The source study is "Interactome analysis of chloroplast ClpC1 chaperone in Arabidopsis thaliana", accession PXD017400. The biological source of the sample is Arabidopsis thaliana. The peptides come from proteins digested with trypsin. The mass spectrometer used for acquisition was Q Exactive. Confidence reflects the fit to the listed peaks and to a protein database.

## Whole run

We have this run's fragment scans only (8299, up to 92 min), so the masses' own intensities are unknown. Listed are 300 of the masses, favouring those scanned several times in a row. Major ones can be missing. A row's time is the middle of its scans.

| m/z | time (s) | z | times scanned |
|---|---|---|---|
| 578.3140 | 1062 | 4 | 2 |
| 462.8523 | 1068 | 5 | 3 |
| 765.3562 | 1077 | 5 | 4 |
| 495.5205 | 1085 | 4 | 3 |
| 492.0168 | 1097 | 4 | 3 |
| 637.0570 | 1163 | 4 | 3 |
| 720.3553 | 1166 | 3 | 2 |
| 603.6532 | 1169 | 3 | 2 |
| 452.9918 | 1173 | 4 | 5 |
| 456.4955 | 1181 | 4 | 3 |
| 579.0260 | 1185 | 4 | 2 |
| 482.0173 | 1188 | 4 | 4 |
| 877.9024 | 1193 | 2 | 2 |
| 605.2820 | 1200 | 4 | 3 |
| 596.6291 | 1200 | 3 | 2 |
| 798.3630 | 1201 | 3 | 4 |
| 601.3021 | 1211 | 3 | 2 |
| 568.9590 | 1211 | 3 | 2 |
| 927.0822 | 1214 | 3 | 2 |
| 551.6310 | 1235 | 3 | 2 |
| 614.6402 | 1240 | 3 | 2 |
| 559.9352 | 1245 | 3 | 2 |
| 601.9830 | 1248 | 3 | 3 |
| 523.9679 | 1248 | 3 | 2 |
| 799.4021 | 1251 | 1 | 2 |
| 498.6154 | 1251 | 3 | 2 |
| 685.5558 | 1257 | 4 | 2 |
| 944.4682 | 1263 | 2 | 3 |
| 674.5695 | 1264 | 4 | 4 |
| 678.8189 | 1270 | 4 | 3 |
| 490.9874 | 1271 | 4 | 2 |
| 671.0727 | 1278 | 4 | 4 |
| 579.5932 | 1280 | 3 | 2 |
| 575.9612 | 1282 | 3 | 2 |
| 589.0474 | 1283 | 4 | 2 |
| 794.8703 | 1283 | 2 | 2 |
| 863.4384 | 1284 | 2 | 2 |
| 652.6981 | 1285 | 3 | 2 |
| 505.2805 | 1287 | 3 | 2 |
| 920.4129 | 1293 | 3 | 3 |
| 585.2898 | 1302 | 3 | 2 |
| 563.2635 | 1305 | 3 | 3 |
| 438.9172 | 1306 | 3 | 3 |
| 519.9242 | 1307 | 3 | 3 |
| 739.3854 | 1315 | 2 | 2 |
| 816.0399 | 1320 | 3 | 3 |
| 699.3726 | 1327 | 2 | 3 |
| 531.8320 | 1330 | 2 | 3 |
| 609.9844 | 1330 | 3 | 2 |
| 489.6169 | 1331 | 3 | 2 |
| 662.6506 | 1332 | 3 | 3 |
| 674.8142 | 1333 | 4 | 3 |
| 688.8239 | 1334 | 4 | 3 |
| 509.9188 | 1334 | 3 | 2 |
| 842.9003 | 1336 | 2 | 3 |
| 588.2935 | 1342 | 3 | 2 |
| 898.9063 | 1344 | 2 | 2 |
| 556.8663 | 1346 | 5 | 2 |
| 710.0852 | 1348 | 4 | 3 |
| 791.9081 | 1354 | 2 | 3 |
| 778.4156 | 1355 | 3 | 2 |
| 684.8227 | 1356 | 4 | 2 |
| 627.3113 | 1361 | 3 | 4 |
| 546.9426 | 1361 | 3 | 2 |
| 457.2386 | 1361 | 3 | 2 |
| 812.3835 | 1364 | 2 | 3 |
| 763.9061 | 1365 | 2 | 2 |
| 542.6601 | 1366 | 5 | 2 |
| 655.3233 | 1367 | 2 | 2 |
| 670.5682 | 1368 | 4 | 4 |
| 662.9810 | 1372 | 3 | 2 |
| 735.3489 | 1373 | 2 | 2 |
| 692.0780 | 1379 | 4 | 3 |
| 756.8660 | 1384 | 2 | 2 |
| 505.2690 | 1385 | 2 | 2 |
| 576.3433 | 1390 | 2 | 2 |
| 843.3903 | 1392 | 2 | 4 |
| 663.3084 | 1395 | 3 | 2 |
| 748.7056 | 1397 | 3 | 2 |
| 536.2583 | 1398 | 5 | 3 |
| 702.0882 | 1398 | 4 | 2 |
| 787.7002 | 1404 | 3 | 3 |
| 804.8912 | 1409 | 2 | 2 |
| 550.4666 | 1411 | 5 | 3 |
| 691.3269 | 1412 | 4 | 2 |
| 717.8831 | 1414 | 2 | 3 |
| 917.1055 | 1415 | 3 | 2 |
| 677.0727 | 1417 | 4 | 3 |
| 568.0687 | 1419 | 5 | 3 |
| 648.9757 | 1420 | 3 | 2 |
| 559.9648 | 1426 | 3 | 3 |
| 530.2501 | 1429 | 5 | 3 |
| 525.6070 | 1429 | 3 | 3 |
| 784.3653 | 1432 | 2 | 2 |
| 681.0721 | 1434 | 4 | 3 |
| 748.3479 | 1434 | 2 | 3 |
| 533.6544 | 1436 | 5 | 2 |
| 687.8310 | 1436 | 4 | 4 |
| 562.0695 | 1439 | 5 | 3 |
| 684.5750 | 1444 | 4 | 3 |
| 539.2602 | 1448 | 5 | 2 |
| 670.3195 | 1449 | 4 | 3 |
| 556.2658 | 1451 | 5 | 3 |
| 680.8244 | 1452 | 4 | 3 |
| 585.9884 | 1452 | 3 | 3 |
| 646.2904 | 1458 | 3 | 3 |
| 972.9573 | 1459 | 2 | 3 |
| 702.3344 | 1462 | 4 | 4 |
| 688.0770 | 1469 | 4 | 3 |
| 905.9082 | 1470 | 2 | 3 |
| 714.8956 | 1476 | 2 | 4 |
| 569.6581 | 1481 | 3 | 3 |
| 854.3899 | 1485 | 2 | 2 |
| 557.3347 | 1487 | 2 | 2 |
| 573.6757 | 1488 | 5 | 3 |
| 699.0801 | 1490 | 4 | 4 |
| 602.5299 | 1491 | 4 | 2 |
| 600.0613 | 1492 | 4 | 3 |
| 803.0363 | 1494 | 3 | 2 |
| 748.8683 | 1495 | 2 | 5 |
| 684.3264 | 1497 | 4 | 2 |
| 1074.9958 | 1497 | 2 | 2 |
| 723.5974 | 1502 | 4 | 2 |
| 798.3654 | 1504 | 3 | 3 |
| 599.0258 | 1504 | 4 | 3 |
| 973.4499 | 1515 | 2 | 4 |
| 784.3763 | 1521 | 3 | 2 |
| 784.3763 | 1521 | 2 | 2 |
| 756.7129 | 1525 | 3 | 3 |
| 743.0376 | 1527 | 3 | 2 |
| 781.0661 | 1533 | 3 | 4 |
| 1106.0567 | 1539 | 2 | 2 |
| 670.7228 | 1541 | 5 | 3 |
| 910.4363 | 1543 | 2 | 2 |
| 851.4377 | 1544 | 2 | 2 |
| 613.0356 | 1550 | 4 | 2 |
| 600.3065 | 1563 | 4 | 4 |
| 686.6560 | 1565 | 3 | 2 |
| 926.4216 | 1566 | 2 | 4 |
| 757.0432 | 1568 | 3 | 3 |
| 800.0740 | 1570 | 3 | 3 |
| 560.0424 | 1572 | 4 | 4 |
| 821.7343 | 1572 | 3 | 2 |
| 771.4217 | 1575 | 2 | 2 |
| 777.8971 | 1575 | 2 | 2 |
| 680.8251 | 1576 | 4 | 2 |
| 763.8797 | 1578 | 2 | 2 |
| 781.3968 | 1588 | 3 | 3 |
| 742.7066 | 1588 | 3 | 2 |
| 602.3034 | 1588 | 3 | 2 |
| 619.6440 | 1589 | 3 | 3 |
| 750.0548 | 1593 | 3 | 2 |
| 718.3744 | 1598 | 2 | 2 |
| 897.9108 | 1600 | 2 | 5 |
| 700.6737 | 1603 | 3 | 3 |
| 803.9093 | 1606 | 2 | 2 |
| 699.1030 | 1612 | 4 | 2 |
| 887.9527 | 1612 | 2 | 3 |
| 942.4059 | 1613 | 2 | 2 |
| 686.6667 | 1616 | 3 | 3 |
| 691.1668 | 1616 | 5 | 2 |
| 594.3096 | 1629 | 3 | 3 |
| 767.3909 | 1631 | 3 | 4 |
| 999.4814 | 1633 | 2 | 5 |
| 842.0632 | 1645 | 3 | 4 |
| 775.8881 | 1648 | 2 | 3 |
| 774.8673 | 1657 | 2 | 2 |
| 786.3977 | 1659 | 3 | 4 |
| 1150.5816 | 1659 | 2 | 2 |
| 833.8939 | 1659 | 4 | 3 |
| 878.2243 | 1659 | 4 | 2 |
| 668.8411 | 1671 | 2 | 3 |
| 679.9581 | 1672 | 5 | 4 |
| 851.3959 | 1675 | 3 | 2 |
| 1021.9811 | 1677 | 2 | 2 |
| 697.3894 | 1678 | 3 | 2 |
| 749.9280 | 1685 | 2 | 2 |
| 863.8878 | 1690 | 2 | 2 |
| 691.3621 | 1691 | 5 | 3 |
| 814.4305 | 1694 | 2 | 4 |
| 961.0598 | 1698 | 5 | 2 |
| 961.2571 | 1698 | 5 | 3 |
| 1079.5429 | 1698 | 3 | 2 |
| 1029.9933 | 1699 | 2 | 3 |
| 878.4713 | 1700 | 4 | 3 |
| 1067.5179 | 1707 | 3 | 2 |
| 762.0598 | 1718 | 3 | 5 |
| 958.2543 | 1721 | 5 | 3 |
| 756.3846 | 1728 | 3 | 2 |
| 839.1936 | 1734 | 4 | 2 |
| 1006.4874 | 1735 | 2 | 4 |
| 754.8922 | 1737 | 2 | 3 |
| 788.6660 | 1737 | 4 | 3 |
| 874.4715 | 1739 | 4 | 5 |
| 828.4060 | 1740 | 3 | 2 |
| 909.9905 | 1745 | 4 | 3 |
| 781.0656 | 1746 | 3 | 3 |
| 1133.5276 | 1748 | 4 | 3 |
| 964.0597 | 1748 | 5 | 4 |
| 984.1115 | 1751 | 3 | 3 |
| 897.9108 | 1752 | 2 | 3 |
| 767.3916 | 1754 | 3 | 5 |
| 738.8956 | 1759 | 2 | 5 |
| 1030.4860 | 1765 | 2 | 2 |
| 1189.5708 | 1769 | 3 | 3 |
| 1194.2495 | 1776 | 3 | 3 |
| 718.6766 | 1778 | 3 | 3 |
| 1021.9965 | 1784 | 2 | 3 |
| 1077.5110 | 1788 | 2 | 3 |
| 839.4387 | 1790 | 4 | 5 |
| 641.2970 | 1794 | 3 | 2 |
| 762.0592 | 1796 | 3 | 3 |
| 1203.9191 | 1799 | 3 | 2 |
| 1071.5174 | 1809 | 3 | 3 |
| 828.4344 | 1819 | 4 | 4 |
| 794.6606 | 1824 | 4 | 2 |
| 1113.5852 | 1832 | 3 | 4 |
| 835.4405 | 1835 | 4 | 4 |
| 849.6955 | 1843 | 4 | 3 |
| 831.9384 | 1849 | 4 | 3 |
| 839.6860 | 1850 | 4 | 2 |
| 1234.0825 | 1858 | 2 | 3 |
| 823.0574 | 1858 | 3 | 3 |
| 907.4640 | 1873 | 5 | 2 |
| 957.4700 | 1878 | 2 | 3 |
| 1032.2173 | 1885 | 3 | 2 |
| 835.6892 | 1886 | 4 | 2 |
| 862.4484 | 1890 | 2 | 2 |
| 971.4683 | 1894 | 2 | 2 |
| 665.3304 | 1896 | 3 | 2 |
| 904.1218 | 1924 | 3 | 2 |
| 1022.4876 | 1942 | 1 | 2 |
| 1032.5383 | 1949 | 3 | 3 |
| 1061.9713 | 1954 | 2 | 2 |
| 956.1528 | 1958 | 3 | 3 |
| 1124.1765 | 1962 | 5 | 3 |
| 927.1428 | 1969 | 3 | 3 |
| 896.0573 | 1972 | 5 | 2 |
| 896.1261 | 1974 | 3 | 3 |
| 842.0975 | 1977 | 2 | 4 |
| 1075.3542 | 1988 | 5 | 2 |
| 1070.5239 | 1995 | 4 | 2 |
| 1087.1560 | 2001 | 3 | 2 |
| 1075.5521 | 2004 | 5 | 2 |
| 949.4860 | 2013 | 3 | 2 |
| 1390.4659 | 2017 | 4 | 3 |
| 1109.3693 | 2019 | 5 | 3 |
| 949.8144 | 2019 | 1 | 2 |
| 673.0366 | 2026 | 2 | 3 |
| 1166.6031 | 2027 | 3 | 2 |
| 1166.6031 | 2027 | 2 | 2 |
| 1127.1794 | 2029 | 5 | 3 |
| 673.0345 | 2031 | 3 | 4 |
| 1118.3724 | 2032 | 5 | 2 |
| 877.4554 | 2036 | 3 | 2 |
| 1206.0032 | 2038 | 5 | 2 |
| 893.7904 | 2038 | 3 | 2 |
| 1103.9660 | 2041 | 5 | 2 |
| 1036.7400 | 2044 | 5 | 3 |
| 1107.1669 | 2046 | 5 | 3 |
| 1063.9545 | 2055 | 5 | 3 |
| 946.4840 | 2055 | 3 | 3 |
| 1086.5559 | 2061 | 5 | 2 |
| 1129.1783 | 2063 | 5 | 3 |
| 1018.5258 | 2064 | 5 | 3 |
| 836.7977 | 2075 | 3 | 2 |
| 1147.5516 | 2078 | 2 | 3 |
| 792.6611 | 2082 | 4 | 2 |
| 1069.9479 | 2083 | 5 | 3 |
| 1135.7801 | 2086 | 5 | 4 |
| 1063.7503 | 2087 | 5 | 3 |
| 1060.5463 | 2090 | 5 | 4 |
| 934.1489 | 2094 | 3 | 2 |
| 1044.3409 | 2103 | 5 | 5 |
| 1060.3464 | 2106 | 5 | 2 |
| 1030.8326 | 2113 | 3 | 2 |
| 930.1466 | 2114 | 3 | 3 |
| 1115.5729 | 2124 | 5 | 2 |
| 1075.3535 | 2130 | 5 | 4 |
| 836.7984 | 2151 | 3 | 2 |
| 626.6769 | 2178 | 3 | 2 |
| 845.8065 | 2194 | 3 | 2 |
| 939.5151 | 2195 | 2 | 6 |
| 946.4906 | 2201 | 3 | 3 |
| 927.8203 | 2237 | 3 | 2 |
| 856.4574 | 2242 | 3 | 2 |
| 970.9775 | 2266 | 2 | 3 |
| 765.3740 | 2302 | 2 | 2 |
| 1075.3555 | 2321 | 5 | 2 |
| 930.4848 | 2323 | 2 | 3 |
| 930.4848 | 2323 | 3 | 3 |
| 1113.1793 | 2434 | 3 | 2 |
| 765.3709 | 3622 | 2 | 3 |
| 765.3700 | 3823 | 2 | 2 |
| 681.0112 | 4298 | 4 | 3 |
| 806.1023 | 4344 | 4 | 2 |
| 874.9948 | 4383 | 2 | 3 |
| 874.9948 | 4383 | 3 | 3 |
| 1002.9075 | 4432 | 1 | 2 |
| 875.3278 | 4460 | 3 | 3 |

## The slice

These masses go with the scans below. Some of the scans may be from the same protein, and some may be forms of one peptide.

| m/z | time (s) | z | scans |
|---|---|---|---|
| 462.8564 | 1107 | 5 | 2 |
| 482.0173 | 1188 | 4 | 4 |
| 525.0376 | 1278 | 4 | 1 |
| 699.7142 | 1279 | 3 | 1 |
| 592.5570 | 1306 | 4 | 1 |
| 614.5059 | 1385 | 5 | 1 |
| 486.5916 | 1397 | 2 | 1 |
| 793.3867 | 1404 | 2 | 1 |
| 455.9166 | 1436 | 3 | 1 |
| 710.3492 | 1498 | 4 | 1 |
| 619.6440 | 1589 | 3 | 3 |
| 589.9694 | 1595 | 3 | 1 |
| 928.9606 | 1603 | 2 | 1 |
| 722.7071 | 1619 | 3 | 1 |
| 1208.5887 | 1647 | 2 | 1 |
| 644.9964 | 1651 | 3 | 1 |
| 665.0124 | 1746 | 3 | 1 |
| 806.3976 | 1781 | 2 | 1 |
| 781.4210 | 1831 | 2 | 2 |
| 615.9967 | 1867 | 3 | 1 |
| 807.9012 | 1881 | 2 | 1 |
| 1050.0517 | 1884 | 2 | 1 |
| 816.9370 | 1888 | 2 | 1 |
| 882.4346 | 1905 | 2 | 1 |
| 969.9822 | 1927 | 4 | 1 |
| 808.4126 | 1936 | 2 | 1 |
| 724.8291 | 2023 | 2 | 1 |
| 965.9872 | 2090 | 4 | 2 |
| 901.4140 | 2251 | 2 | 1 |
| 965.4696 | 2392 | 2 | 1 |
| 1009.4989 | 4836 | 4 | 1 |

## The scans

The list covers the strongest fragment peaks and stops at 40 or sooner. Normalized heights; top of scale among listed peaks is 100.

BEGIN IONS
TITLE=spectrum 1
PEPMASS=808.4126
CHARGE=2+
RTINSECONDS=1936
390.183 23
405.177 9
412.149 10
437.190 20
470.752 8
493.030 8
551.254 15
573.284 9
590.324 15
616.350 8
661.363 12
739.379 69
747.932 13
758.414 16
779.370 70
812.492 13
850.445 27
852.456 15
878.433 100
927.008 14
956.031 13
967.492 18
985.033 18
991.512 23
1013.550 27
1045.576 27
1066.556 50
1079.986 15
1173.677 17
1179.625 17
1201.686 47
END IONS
What each peak is: {"437.190": "b3", "590.324": "y11^2", "739.379": "y7", "852.456": "y8", "967.492": "y9", "1066.556": "y10", "1179.625": "y11"}
Candidate: SWYIVDLPGYGFAK
How sure: probable, 90%
Competing matches: nothing close
From: GTP-binding protein At2g22870 (EMB2001, O81004)

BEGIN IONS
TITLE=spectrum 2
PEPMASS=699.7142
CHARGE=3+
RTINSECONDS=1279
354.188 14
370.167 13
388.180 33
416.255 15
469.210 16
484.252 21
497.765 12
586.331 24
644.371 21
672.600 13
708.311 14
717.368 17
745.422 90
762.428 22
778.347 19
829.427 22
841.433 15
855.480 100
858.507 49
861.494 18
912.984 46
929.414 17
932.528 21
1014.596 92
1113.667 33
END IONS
What each peak is: {"370.167": "b4-H2O", "388.180": "b4", "416.255": "y3", "644.371": "y5", "745.422": "y6", "841.433": "b16^2", "855.480": "y15^2", "858.507": "y7", "912.984": "y16^2", "1014.596": "y9", "1113.667": "y10"}
Candidate: GSKDPQQDKVGVITIDQLR
How sure: probable, 90%
Competing matches: nothing close
From: Large ribosomal subunit protein uL11c (RPL11, Q9MAP3)

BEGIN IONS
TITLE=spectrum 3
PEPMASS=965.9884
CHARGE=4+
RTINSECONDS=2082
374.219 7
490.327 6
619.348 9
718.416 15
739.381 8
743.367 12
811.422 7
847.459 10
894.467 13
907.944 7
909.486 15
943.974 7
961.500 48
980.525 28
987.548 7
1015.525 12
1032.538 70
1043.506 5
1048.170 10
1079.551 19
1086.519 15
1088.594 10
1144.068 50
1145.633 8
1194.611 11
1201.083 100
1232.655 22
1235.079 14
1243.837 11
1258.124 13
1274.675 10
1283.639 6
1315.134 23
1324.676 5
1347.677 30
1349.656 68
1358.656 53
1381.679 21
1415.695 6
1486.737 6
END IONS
What each peak is: {"619.348": "y5", "718.416": "y6", "847.459": "y7", "894.467": "b15^2", "907.944": "y16-H2O^2", "961.500": "y8", "987.548": "b9", "1032.538": "y9", "1079.551": "b19^2", "1088.594": "b10", "1144.068": "b20^2", "1145.633": "y10", "1201.083": "b21^2", "1232.655": "y11", "1274.675": "b11", "1315.134": "b23^2", "1347.677": "y12", "1349.656": "b24-H2O^2", "1358.656": "b24^2"}
Candidate: TKPYLVGEVTWLEDRPSGEENLDSLANEVEVLMK
How sure: probable, 90%
Competing matches: nothing close
From: hypothetical protein (At1g75460, A0A178W5M9)

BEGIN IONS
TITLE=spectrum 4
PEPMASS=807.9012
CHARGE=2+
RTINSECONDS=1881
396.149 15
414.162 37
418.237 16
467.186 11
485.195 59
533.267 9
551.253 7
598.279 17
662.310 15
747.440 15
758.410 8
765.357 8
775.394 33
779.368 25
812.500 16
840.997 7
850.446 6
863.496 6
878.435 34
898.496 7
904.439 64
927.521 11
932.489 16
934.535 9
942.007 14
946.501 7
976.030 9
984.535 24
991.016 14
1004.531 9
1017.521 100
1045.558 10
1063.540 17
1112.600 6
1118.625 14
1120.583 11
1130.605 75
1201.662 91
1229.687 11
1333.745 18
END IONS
What each peak is: {"396.149": "b3-H2O", "414.162": "b3", "418.237": "y4", "467.186": "b4-H2O", "485.195": "b4", "533.267": "y5", "598.279": "b5", "662.310": "y6", "775.394": "y7", "904.439": "y8", "1017.521": "y9", "1112.600": "y10-H2O", "1130.605": "y10"}
Candidate: [Formyl]-EQQALLELEDTAAR
How sure: probable, 90%
Competing matches: nothing close
From: hypothetical protein (At1g75460, A0A178W5M9)

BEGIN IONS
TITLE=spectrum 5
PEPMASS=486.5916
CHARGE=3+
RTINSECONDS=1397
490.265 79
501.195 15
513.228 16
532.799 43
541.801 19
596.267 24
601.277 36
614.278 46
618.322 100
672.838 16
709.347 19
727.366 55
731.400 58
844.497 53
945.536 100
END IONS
What each peak is: {"490.265": "y4", "501.195": "internal MMHT", "513.228": "b4", "532.799": "y9-H2O^2", "541.801": "y9^2", "596.267": "b5-H2O", "614.278": "b5", "618.322": "y5", "672.838": "y11^2", "709.347": "b6-H2O", "727.366": "b6", "731.400": "y6", "844.497": "y7", "945.536": "y8"}
Candidate: IMMHTLLQSDLR
How sure: confident, 99%
Competing matches: nothing close
From: hypothetical protein (At1g75460, A0A178W5M9)

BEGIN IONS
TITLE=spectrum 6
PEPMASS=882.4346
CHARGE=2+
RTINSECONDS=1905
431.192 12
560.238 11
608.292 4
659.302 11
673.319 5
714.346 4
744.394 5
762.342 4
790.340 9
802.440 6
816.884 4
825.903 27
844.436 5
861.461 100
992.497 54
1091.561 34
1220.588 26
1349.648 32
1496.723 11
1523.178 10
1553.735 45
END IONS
What each peak is: {"431.192": "internal PGFE", "560.238": "internal PGFEE", "659.302": "internal PGFEEV", "673.319": "b6", "816.884": "y15-H2O^2", "825.903": "y15^2", "844.436": "y8-NH3", "861.461": "y8", "992.497": "y9", "1091.561": "y10", "1220.588": "y11", "1349.648": "y12", "1496.723": "y13", "1553.735": "y14"}
Candidate: IPGFEEVMPGLNFGTR
How sure: probable, 90%
Competing matches: nothing close
From: F14M2.10 protein (F14M2.10, Q9LQ30)

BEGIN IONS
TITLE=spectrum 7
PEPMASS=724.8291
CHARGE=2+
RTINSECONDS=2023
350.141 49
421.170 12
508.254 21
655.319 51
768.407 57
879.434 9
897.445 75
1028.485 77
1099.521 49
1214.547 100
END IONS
What each peak is: {"421.170": "b4", "508.254": "y4", "655.319": "y5", "768.407": "y6", "879.434": "y7-H2O", "897.445": "y7", "1028.485": "y8", "1099.521": "y9", "1214.547": "y10"}
Candidate: SFDAMEIFFEGR
How sure: confident, 99%
Competing matches: nothing close
From: mitogen-activated protein kinase kinase kinase (AT9943_LOCUS8293, A0A7G2ECS2)

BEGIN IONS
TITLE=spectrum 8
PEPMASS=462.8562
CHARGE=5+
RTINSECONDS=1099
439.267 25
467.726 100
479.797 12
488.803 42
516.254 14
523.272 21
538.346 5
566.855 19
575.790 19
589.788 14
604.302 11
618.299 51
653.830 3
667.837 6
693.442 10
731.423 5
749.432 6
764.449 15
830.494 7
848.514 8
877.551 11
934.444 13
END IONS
What each peak is: {"439.267": "y7^2", "467.726": "b9^2", "488.803": "y8^2", "516.254": "b10^2", "523.272": "b5", "538.346": "y9^2", "566.855": "y10^2", "589.788": "b11^2", "618.299": "b12^2", "667.837": "b13^2", "764.449": "y6", "877.551": "y7", "934.444": "b9"}
Candidate: AGTRHPQEGPFGVVINRPLHK
How sure: probable, 90%
Competing matches: nothing close
From: F14M2.10 protein (F14M2.10, Q9LQ30)

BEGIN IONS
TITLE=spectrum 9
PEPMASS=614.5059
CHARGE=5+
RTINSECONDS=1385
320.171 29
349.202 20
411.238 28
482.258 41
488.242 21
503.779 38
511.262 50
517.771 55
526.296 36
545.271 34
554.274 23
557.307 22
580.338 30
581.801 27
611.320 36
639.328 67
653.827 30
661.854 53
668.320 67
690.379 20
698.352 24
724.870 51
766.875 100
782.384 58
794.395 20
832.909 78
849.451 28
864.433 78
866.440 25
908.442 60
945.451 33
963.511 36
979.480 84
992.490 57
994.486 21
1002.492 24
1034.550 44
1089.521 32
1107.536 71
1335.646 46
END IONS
What each peak is: {"320.171": "b5^2", "482.258": "b9^2", "511.262": "b4", "517.771": "b10^2", "545.271": "y9-H2O^2", "554.274": "y9^2", "581.801": "b11^2", "639.328": "b5", "668.320": "y11^2", "724.870": "y12^2", "782.384": "y13^2", "794.395": "y6", "832.909": "y14^2", "908.442": "y7", "945.451": "y17-NH3^2", "963.511": "b9", "979.480": "y8", "1034.550": "b10", "1089.521": "y9-H2O", "1107.536": "y9", "1335.646": "y11"}
Candidate: IM[Oxidation]IHQPLGGAQGGQTDIDIQANEMLHHK
How sure: confident, 99%
Competing matches: nothing close
From: ATP-dependent Clp protease proteolytic subunit 5, chloroplastic (CLPP5, Q9S834)

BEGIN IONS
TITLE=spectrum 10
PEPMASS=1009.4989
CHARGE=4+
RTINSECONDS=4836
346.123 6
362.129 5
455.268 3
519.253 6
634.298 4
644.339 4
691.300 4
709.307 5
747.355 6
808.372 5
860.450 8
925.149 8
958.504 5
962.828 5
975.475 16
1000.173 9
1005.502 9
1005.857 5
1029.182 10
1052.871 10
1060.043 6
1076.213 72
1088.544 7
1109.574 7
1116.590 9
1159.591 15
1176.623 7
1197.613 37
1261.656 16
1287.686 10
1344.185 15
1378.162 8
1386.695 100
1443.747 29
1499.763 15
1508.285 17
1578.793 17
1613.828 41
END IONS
What each peak is: {"346.123": "internal TDE", "362.129": "b3-H2O", "519.253": "y5", "644.339": "y12^2", "691.300": "b6-H2O", "709.307": "b6", "747.355": "y7", "808.372": "b7", "860.450": "y8", "958.504": "y17^2", "975.475": "y9", "1005.502": "y26^3", "1029.182": "y27^3", "1052.871": "y28^3", "1088.544": "y10", "1109.574": "y30^3", "1159.591": "y11", "1197.613": "y21^2", "1261.656": "y22^2", "1287.686": "y12", "1378.162": "y24-NH3^2", "1386.695": "y24^2", "1499.763": "y14", "1578.793": "y28^2"}
Candidate: YTDESLVAAAQ[Deamidated]LSYQYISDRFLPDKAIDLIDEAGSR
How sure: possible, 50%
Competing matches: YTDESLVAAAQLSYQYISDRFLPDKAIDLIDEAGSR picked at isotope +1 (unlikely, 30%); another sequence or form (unlikely, 20%)
From: Chaperone protein ClpC1, chloroplastic (CLPC1, Q9FI56), if the peptide is right

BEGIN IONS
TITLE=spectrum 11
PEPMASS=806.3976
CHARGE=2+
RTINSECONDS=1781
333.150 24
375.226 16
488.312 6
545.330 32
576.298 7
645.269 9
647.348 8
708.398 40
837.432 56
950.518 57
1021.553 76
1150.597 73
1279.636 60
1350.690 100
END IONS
What each peak is: {"333.150": "b3", "375.226": "y3", "488.312": "y4", "545.330": "y5", "708.398": "y6", "837.432": "y7", "950.518": "y8", "1021.553": "y9", "1150.597": "y10", "1279.636": "y11", "1350.690": "y12"}
Candidate: FNAEEAIEYGLIDK
How sure: confident, 99%
Competing matches: nothing close
From: ATP-dependent Clp protease proteolytic subunit-related protein 2, chloroplastic (CLPR2, Q9XJ36)

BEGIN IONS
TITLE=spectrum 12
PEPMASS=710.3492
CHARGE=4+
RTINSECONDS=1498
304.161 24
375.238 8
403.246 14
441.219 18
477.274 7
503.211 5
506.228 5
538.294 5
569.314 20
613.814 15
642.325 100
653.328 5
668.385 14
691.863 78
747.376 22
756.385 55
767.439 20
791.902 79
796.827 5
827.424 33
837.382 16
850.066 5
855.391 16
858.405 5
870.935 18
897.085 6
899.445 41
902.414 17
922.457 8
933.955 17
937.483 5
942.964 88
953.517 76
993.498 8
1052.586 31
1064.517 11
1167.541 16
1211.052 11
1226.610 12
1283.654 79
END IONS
What each peak is: {"304.161": "b3", "441.219": "y3", "569.314": "y4", "613.814": "y10^2", "642.325": "y11^2", "653.328": "b6", "668.385": "y5", "691.863": "y12^2", "747.376": "y13-H2O^2", "756.385": "y13^2", "767.439": "y6", "791.902": "y14^2", "827.424": "y15^2", "837.382": "b8-H2O", "855.391": "b8", "870.935": "y16^2", "899.445": "y17^2", "933.955": "y18-H2O^2", "942.964": "y18^2", "953.517": "y8", "1052.586": "y9", "1167.541": "b12-H2O", "1226.610": "y10", "1283.654": "y11"}
Candidate: FGVVYSDSVSGSAAEVGC[Propionamide]VGEVVKHER
How sure: probable, 90%
Competing matches: nothing close
From: hypothetical protein (At1g75460, A0A178W5M9)

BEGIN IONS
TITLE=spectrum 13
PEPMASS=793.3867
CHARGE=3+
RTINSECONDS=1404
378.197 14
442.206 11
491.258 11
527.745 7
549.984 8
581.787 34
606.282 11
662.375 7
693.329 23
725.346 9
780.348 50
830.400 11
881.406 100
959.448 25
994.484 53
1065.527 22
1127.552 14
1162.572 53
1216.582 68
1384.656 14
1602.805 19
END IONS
What each peak is: {"491.258": "y4", "581.787": "y11^2", "606.282": "y5", "693.329": "y6", "780.348": "y7", "881.406": "y8", "994.484": "y9", "1065.527": "y10", "1127.552": "b10-H2O", "1162.572": "y11", "1216.582": "b11", "1384.656": "b13"}
Candidate: ELQEFKPASDAPAITSSDLGC[Propionamide]K
How sure: unlikely, 35%
Competing matches: another sequence or form (likely, 65%)
From: Cysteine proteinase inhibitor 6 (CYS6, Q8H0X6), if the peptide is right

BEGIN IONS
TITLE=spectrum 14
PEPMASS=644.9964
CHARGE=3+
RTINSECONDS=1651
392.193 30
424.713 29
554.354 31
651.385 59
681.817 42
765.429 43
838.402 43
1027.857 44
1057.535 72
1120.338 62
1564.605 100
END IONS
What each peak is: {"651.385": "y5", "681.817": "b11-NH3^2", "765.429": "y6", "1057.535": "y8"}
Candidate: KEDLDKFYENPFFLK
How sure: possible, 60%
Competing matches: another sequence or form (possible, 40%)
From: mitogen-activated protein kinase kinase kinase (AT9943_LOCUS8293, A0A7G2ECS2), if the peptide is right

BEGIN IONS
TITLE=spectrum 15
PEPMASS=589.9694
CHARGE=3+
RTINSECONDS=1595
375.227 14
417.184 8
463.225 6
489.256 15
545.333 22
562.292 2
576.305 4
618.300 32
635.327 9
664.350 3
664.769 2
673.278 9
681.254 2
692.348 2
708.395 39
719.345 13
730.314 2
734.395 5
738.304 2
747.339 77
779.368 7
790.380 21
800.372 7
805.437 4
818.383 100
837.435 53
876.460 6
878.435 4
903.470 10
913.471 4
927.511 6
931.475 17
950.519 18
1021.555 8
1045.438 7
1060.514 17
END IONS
Compared with scan 11, the neutral mass is about 156.11 Da heavier. Shared peaks include scan 11's y3, y5, y6, y7, y8 and y9. Shifted by that mass: scan 11's b3 to 489.256 (b4 here).
What each peak is: {"375.227": "y3", "489.256": "b4", "545.333": "y5", "618.300": "b5", "708.395": "y6", "719.345": "a6", "730.314": "b6-NH3", "747.339": "b6", "800.372": "b7-H2O", "818.383": "b7", "837.435": "y7", "903.470": "a8", "931.475": "b8", "950.519": "y8", "1021.555": "y9", "1060.514": "b9"}
Candidate: RFNAEEAIEYGLIDK
How sure: confident, 99%
Competing matches: nothing close
From: ATP-dependent Clp protease proteolytic subunit-related protein 2, chloroplastic (CLPR2, Q9XJ36)

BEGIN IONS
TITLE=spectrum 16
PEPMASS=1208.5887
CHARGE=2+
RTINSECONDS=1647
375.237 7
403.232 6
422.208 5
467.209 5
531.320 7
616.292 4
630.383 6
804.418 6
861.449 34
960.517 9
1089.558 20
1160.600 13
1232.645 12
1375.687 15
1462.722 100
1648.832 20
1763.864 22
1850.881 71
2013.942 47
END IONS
What each peak is: {"375.237": "a4", "403.232": "b4", "630.383": "y6", "861.449": "y8", "960.517": "y9", "1089.558": "y10", "1160.600": "y11", "1375.687": "y14", "1462.722": "y15", "1648.832": "y17", "1763.864": "y18", "1850.881": "y19", "2013.942": "y20"}
Candidate: FGVVYSDSVSGSAAEVGC[Propionamide]VGEVVK
How sure: likely, 75%
Competing matches: another sequence or form (unlikely, 25%)
From: hypothetical protein (At1g75460, A0A178W5M9), if the peptide is right

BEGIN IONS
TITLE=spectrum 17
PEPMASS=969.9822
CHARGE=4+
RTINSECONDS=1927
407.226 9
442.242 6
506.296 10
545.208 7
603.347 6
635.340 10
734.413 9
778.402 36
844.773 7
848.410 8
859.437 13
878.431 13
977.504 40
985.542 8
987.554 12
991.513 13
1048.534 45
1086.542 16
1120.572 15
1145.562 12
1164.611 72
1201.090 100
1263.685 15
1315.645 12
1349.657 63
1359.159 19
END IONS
Compared with scan 3, this peptide measures about 15.98 Da heavier. Shared peaks include scan 3's b9 and b21^2. Shifted by that mass: that scan's y9 to 1048.534.
What each peak is: {"407.226": "y3", "506.296": "y4", "603.347": "b5", "635.340": "y5", "734.413": "y6", "977.504": "y8", "987.554": "b9", "1048.534": "y9", "1201.090": "b21^2", "1349.657": "b24-H2O^2"}
Candidate: TKPYLVGEVTWLEDRPSGEENLDSLANEVEVLM[Oxidation]K
How sure: probable, 90%
Competing matches: nothing close
From: hypothetical protein (At1g75460, A0A178W5M9)

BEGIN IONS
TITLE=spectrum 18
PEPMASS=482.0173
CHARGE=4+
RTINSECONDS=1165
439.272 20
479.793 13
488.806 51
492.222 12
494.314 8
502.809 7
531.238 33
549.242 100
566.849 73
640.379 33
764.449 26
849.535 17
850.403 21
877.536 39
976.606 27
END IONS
Compared with scan 8, the neutral mass is about 385.20 Da lighter. Shared peaks include scan 8's y6, y7, y7^2, y8^2 and y10^2. Moved by the same mass: that scan's b9 to 549.242 (b5 here).
What each peak is: {"439.272": "y7^2", "488.806": "y8^2", "492.222": "b4", "494.314": "y4", "531.238": "b5-H2O", "549.242": "b5", "566.849": "y10^2", "640.379": "y11^2", "764.449": "y6", "877.536": "y7", "976.606": "y8"}
Candidate: HPQEGPFGVVINRPLHK
How sure: confident, 99%
Competing matches: nothing close
From: F14M2.10 protein (F14M2.10, Q9LQ30)

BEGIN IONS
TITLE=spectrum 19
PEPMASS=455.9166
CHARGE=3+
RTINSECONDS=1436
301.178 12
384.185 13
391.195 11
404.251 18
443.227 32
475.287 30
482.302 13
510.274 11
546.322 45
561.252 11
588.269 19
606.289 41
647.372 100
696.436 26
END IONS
What each peak is: {"391.195": "internal LNY", "404.251": "y4", "443.227": "b4", "475.287": "y5", "510.274": "y10-H2O^2", "546.322": "y6", "588.269": "b5-H2O", "606.289": "b5", "647.372": "y7"}
Candidate: NTLNYLTAASAVK
How sure: confident, 99%
Competing matches: nothing close
From: hypothetical protein (At1g75460, A0A178W5M9)

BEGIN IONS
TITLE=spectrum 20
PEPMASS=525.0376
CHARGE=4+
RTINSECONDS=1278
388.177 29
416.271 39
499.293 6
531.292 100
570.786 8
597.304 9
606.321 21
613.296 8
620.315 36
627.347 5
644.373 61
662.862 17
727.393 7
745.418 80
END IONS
Same neutral mass as scan 2, at another charge and at about the same time. Recurring here: scan 2's b4, y5 and y6.
What each peak is: {"388.177": "b4", "499.293": "y9-NH3^2", "531.292": "y4", "570.786": "b11^2", "597.304": "internal PQQDK", "613.296": "b6", "620.315": "b12^2", "627.347": "y5-NH3", "644.373": "y5", "727.393": "b14^2", "745.418": "y6"}
Candidate: GSKDPQQDKVGVITIDQLR
How sure: probable, 90%
Competing matches: nothing close
From: Large ribosomal subunit protein uL11c (RPL11, Q9MAP3)

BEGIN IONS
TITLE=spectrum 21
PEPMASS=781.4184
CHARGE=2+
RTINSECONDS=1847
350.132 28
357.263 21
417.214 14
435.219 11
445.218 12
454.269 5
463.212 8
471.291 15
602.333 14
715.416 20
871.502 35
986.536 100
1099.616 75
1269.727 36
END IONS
What each peak is: {"350.132": "b3", "454.269": "y4-NH3", "463.212": "b4", "471.291": "y4", "602.333": "y5", "715.416": "y6", "871.502": "y8", "986.536": "y9", "1099.616": "y10", "1269.727": "y12"}
Candidate: EYGLIDGVIMNPLK
How sure: confident, 99%
Competing matches: nothing close
From: ATP-dependent Clp protease proteolytic subunit 5, chloroplastic (CLPP5, Q9S834)

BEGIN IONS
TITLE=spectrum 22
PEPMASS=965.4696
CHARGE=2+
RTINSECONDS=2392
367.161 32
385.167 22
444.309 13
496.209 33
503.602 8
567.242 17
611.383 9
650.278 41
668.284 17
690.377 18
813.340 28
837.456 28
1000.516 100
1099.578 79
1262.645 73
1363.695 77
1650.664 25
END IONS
What each peak is: {"496.209": "b5", "567.242": "b6", "650.278": "b7-H2O", "668.284": "b7", "690.377": "y6", "813.340": "b8-H2O", "837.456": "y7", "1000.516": "y8", "1099.578": "y9", "1262.645": "y10", "1363.695": "y11"}
Candidate: [Gln->pyro-Glu]-QTAPDATYVYFMDLLAK
How sure: probable, 90%
Competing matches: nothing close
From: 26S proteasome non-ATPase regulatory subunit 8 homolog A (RPN12A, Q9SGW3)

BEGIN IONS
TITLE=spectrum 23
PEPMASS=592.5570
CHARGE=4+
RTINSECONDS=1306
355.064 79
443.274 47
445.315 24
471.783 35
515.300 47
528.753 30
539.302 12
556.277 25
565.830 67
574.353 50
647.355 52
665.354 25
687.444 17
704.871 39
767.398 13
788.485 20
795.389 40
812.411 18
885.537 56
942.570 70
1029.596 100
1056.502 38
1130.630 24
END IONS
What each peak is: {"443.274": "y8^2", "445.315": "y4", "471.783": "y9^2", "515.300": "y10^2", "528.753": "b9-H2O^2", "565.830": "y11^2", "574.353": "y5", "647.355": "y12^2", "665.354": "b6-H2O", "687.444": "y6", "704.871": "y13^2", "788.485": "y7", "795.389": "b7-NH3", "812.411": "b7", "885.537": "y8", "942.570": "y9", "1029.596": "y10", "1056.502": "b9-H2O", "1130.630": "y11"}
Candidate: QKPISEEFDYTSGPTIEVAKK
How sure: confident, 99%
Competing matches: nothing close
From: Large ribosomal subunit protein uL18c (RPL18, Q9SX68)

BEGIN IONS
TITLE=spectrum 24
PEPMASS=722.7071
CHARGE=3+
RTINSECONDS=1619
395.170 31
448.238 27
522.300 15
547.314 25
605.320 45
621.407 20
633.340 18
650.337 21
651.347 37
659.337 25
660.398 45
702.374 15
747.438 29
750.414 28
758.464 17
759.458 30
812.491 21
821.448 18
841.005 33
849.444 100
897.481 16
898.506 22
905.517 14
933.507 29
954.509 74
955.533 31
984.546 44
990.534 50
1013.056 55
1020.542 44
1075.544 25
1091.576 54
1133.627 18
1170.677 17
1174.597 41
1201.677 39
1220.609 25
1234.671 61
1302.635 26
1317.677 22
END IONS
What each peak is: {"448.238": "y4", "547.314": "y5", "605.320": "b5", "650.337": "y12-H2O^2", "659.337": "y12^2", "660.398": "y6", "702.374": "b6", "759.458": "y7", "821.448": "a7", "849.444": "b7", "933.507": "y8", "990.534": "y9", "1075.544": "b9", "1091.576": "y10", "1220.609": "y11", "1317.677": "y12"}
Candidate: WAHPIPFPETGC[Propionamide]VLVATEK
How sure: probable, 90%
Competing matches: nothing close
From: F14M2.10 protein (F14M2.10, Q9LQ30)

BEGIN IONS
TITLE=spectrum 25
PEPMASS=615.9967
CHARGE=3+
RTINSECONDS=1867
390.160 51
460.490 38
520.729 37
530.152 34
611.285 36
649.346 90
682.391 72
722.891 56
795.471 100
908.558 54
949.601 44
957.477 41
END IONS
What each peak is: {"682.391": "y6", "722.891": "y12^2", "795.471": "y7", "908.558": "y8"}
Candidate: SNSLFPYELLEVVHAK
How sure: probable, 90%
Competing matches: nothing close
From: Cysteine proteinase inhibitor 6 (CYS6, Q8H0X6)

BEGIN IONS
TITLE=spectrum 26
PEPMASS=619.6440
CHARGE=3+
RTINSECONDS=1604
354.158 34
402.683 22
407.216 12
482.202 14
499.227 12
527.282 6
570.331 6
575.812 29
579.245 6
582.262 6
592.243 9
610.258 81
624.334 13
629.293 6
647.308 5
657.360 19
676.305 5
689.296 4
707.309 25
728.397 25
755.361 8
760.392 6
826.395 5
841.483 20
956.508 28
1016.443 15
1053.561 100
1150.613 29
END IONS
What each peak is: {"354.158": "b7^2", "402.683": "b8^2", "482.202": "b5", "527.282": "y9^2", "570.331": "y4", "575.812": "y10^2", "582.262": "a6", "592.243": "b6-H2O", "610.258": "b6", "624.334": "y11^2", "647.308": "internal PDLASY", "657.360": "y5", "689.296": "b7-H2O", "707.309": "b7", "728.397": "y6", "841.483": "y7", "956.508": "y8", "1016.443": "b10", "1053.561": "y9", "1150.613": "y10"}
Candidate: GSAHEQPPPDLASYLFK
How sure: confident, 99%
Competing matches: nothing close
From: ATP-dependent Clp protease proteolytic subunit-related protein 4, chloroplastic (CLPR4, Q8LB10)

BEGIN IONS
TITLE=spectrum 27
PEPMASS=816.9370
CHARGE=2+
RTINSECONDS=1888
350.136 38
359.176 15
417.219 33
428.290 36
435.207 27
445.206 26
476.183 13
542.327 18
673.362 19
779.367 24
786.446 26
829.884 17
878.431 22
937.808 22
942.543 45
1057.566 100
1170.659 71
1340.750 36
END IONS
Compared with scan 21, the neutral mass is about 71.04 Da heavier. Shared peaks include scan 21's b3. Moved by the same mass: scan 21's y4 to 542.327 (y5 here), y5 to 673.362 (y6 here), y6 to 786.446 (y7 here), y8 to 942.543 (y9 here), y9 to 1057.566 (y10 here).
What each peak is: {"350.136": "b3", "359.176": "internal IMN", "428.290": "y4", "445.206": "b4-H2O", "542.327": "y5", "673.362": "y6", "786.446": "y7", "942.543": "y9", "1057.566": "y10", "1170.659": "y11", "1340.750": "y13"}
Candidate: EYGLIDGVIMNPLKA
How sure: confident, 99%
Competing matches: nothing close
From: ATP-dependent Clp protease proteolytic subunit 5, chloroplastic (CLPP5, Q9S834)

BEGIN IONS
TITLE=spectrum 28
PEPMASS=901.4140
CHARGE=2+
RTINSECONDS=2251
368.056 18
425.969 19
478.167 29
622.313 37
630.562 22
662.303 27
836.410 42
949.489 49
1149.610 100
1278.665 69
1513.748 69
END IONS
What each peak is: {"622.313": "y4", "836.410": "y6", "949.489": "y7", "1149.610": "y9", "1278.665": "y10"}
Candidate: EC[Carbamidomethyl]SFESLLDVFWNR
How sure: probable, 90%
Competing matches: nothing close
From: Peptide methionine sulfoxide reductase A4, chloroplastic (MSR4, P54150)

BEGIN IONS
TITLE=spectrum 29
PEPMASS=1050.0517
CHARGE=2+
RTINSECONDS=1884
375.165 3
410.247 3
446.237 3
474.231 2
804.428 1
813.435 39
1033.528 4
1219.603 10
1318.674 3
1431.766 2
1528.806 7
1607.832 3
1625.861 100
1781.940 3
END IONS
What each peak is: {"375.165": "b4", "474.231": "b5", "804.428": "y15-H2O^2", "813.435": "y15^2", "1033.528": "y10", "1219.603": "y11", "1318.674": "y12", "1431.766": "y13", "1528.806": "y14", "1607.832": "b15-NH3", "1625.861": "y15", "1781.940": "y17"}
Candidate: AM[Oxidation]VGVPPLVWSQTLEAAASR
How sure: probable, 90%
Competing matches: nothing close
From: hypothetical protein (At5g66590, A0A5S9YHU9)

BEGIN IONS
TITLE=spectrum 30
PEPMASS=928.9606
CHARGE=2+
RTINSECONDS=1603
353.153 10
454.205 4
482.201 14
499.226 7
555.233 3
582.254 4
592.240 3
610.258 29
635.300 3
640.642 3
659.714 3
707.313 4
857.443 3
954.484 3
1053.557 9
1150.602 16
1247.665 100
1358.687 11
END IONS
The same neutral mass as scan 26, at another charge and at about the same time. Recurring here: scan 26's b5, b6, b7, y9 and y10.
What each peak is: {"353.153": "b4", "454.205": "a5", "482.201": "b5", "592.240": "b6-H2O", "610.258": "b6", "635.300": "b13-H2O^2", "707.313": "b7", "1053.557": "y9", "1150.602": "y10", "1247.665": "y11", "1358.687": "y12-NH3"}
Candidate: GSAHEQPPPDLASYLFK
How sure: probable, 90%
Competing matches: nothing close
From: ATP-dependent Clp protease proteolytic subunit-related protein 4, chloroplastic (CLPR4, Q8LB10)

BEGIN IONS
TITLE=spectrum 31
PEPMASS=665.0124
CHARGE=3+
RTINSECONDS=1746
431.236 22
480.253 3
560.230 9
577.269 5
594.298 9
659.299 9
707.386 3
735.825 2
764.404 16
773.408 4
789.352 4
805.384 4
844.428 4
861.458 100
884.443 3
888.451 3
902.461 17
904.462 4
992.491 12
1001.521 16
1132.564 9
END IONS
Compared with scan 6, the neutral mass is about 229.16 Da heavier. The peaks in common include scan 6's y8 and y9. Moved by the same mass: that scan's b6 to 902.461 (b8 here).
What each peak is: {"431.236": "y8^2", "480.253": "y4", "560.230": "internal PGFEE", "577.269": "y5-NH3", "594.298": "y5", "659.299": "internal PGFEEV", "707.386": "y6", "764.404": "y7", "773.408": "b7", "844.428": "y8-NH3", "861.458": "y8", "884.443": "b8-H2O", "902.461": "b8", "992.491": "y9", "1001.521": "b9", "1132.564": "b10"}
Candidate: TKIPGFEEVMPGLNFGTR
How sure: probable, 90%
Competing matches: nothing close
From: F14M2.10 protein (F14M2.10, Q9LQ30)

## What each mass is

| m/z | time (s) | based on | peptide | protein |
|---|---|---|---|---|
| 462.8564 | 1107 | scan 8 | AGTRHPQEGPFGVVINRPLHK | F14M2.10 |
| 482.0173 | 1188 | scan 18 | HPQEGPFGVVINRPLHK | F14M2.10 |
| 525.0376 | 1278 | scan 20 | GSKDPQQDKVGVITIDQLR | RPL11 |
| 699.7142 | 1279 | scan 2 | GSKDPQQDKVGVITIDQLR | RPL11 |
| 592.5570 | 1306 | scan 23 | QKPISEEFDYTSGPTIEVAKK | RPL18 |
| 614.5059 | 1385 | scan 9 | IM[Oxidation]IHQPLGGAQGGQTDIDIQANEMLHHK | CLPP5 |
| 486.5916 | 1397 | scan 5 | IMMHTLLQSDLR | hypothetical protein (A0A178W5M9) |
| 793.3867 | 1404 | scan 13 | ELQEFKPASDAPAITSSDLGC[Propionamide]K (only a guess) | CYS6, if the peptide is right |
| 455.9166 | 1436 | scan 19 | NTLNYLTAASAVK | hypothetical protein (A0A178W5M9) |
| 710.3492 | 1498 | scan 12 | FGVVYSDSVSGSAAEVGC[Propionamide]VGEVVKHER | hypothetical protein (A0A178W5M9) |
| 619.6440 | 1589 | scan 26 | GSAHEQPPPDLASYLFK | CLPR4 |
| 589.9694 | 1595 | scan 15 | RFNAEEAIEYGLIDK | CLPR2 |
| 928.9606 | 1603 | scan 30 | GSAHEQPPPDLASYLFK | CLPR4 |
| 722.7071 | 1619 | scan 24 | WAHPIPFPETGC[Propionamide]VLVATEK | F14M2.10 |
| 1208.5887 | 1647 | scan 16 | FGVVYSDSVSGSAAEVGC[Propionamide]VGEVVK (uncertain) | hypothetical protein (A0A178W5M9), if the peptide is right |
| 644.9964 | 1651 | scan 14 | KEDLDKFYENPFFLK (uncertain) | mitogen-activated protein kinase kinase kinase (A0A7G2ECS2), if the peptide is right |
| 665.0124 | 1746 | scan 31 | TKIPGFEEVMPGLNFGTR | F14M2.10 |
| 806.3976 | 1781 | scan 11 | FNAEEAIEYGLIDK | CLPR2 |
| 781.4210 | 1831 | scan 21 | EYGLIDGVIMNPLK | CLPP5 |
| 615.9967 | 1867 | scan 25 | SNSLFPYELLEVVHAK | CYS6 |
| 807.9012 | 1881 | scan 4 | [Formyl]-EQQALLELEDTAAR | hypothetical protein (A0A178W5M9) |
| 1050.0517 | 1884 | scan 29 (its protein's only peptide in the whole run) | AM[Oxidation]VGVPPLVWSQTLEAAASR | hypothetical protein (A0A5S9YHU9) (rests on one peptide) |
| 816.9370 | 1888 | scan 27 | EYGLIDGVIMNPLKA | CLPP5 |
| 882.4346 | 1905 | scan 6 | IPGFEEVMPGLNFGTR | F14M2.10 |
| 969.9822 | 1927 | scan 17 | TKPYLVGEVTWLEDRPSGEENLDSLANEVEVLM[Oxidation]K | hypothetical protein (A0A178W5M9) |
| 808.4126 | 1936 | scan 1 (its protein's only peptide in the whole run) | SWYIVDLPGYGFAK | EMB2001 (rests on one peptide) |
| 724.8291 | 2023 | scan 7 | SFDAMEIFFEGR | mitogen-activated protein kinase kinase kinase (A0A7G2ECS2) |
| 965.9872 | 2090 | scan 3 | TKPYLVGEVTWLEDRPSGEENLDSLANEVEVLMK | hypothetical protein (A0A178W5M9) |
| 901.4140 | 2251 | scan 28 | EC[Carbamidomethyl]SFESLLDVFWNR | MSR4 |
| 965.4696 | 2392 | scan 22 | [Gln->pyro-Glu]-QTAPDATYVYFMDLLAK | RPN12A |
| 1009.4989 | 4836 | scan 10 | YTDESLVAAAQ[Deamidated]LSYQYISDRFLPDKAIDLIDEAGSR (uncertain) | CLPC1, if the peptide is right |

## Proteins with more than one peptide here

- Scans 3, 4, 5, 12, 17 and 19: 5 peptides of hypothetical protein (At1g75460, A0A178W5M9). These scans cover residues 98-136, 160-193, 236-249 and 259-271 of its 278 residues. Scan 16 may belong here too.
- Scans 6, 8, 18, 24 and 31: 5 peptides of F14M2.10 protein (F14M2.10, Q9LQ30). These scans cover residues 145-163, 180-200 and 240-257 of its 341 residues.
- Scans 9, 21 and 27: 3 peptides of ATP-dependent Clp protease proteolytic subunit 5, chloroplastic (CLPP5, Q9S834). These scans cover residues 215-242 and 277-291 of its 298 residues.
- Scans 11 and 15: 2 peptides of ATP-dependent Clp protease proteolytic subunit-related protein 2, chloroplastic (CLPR2, Q9XJ36). These scans cover residues 244-258 of its 279 residues.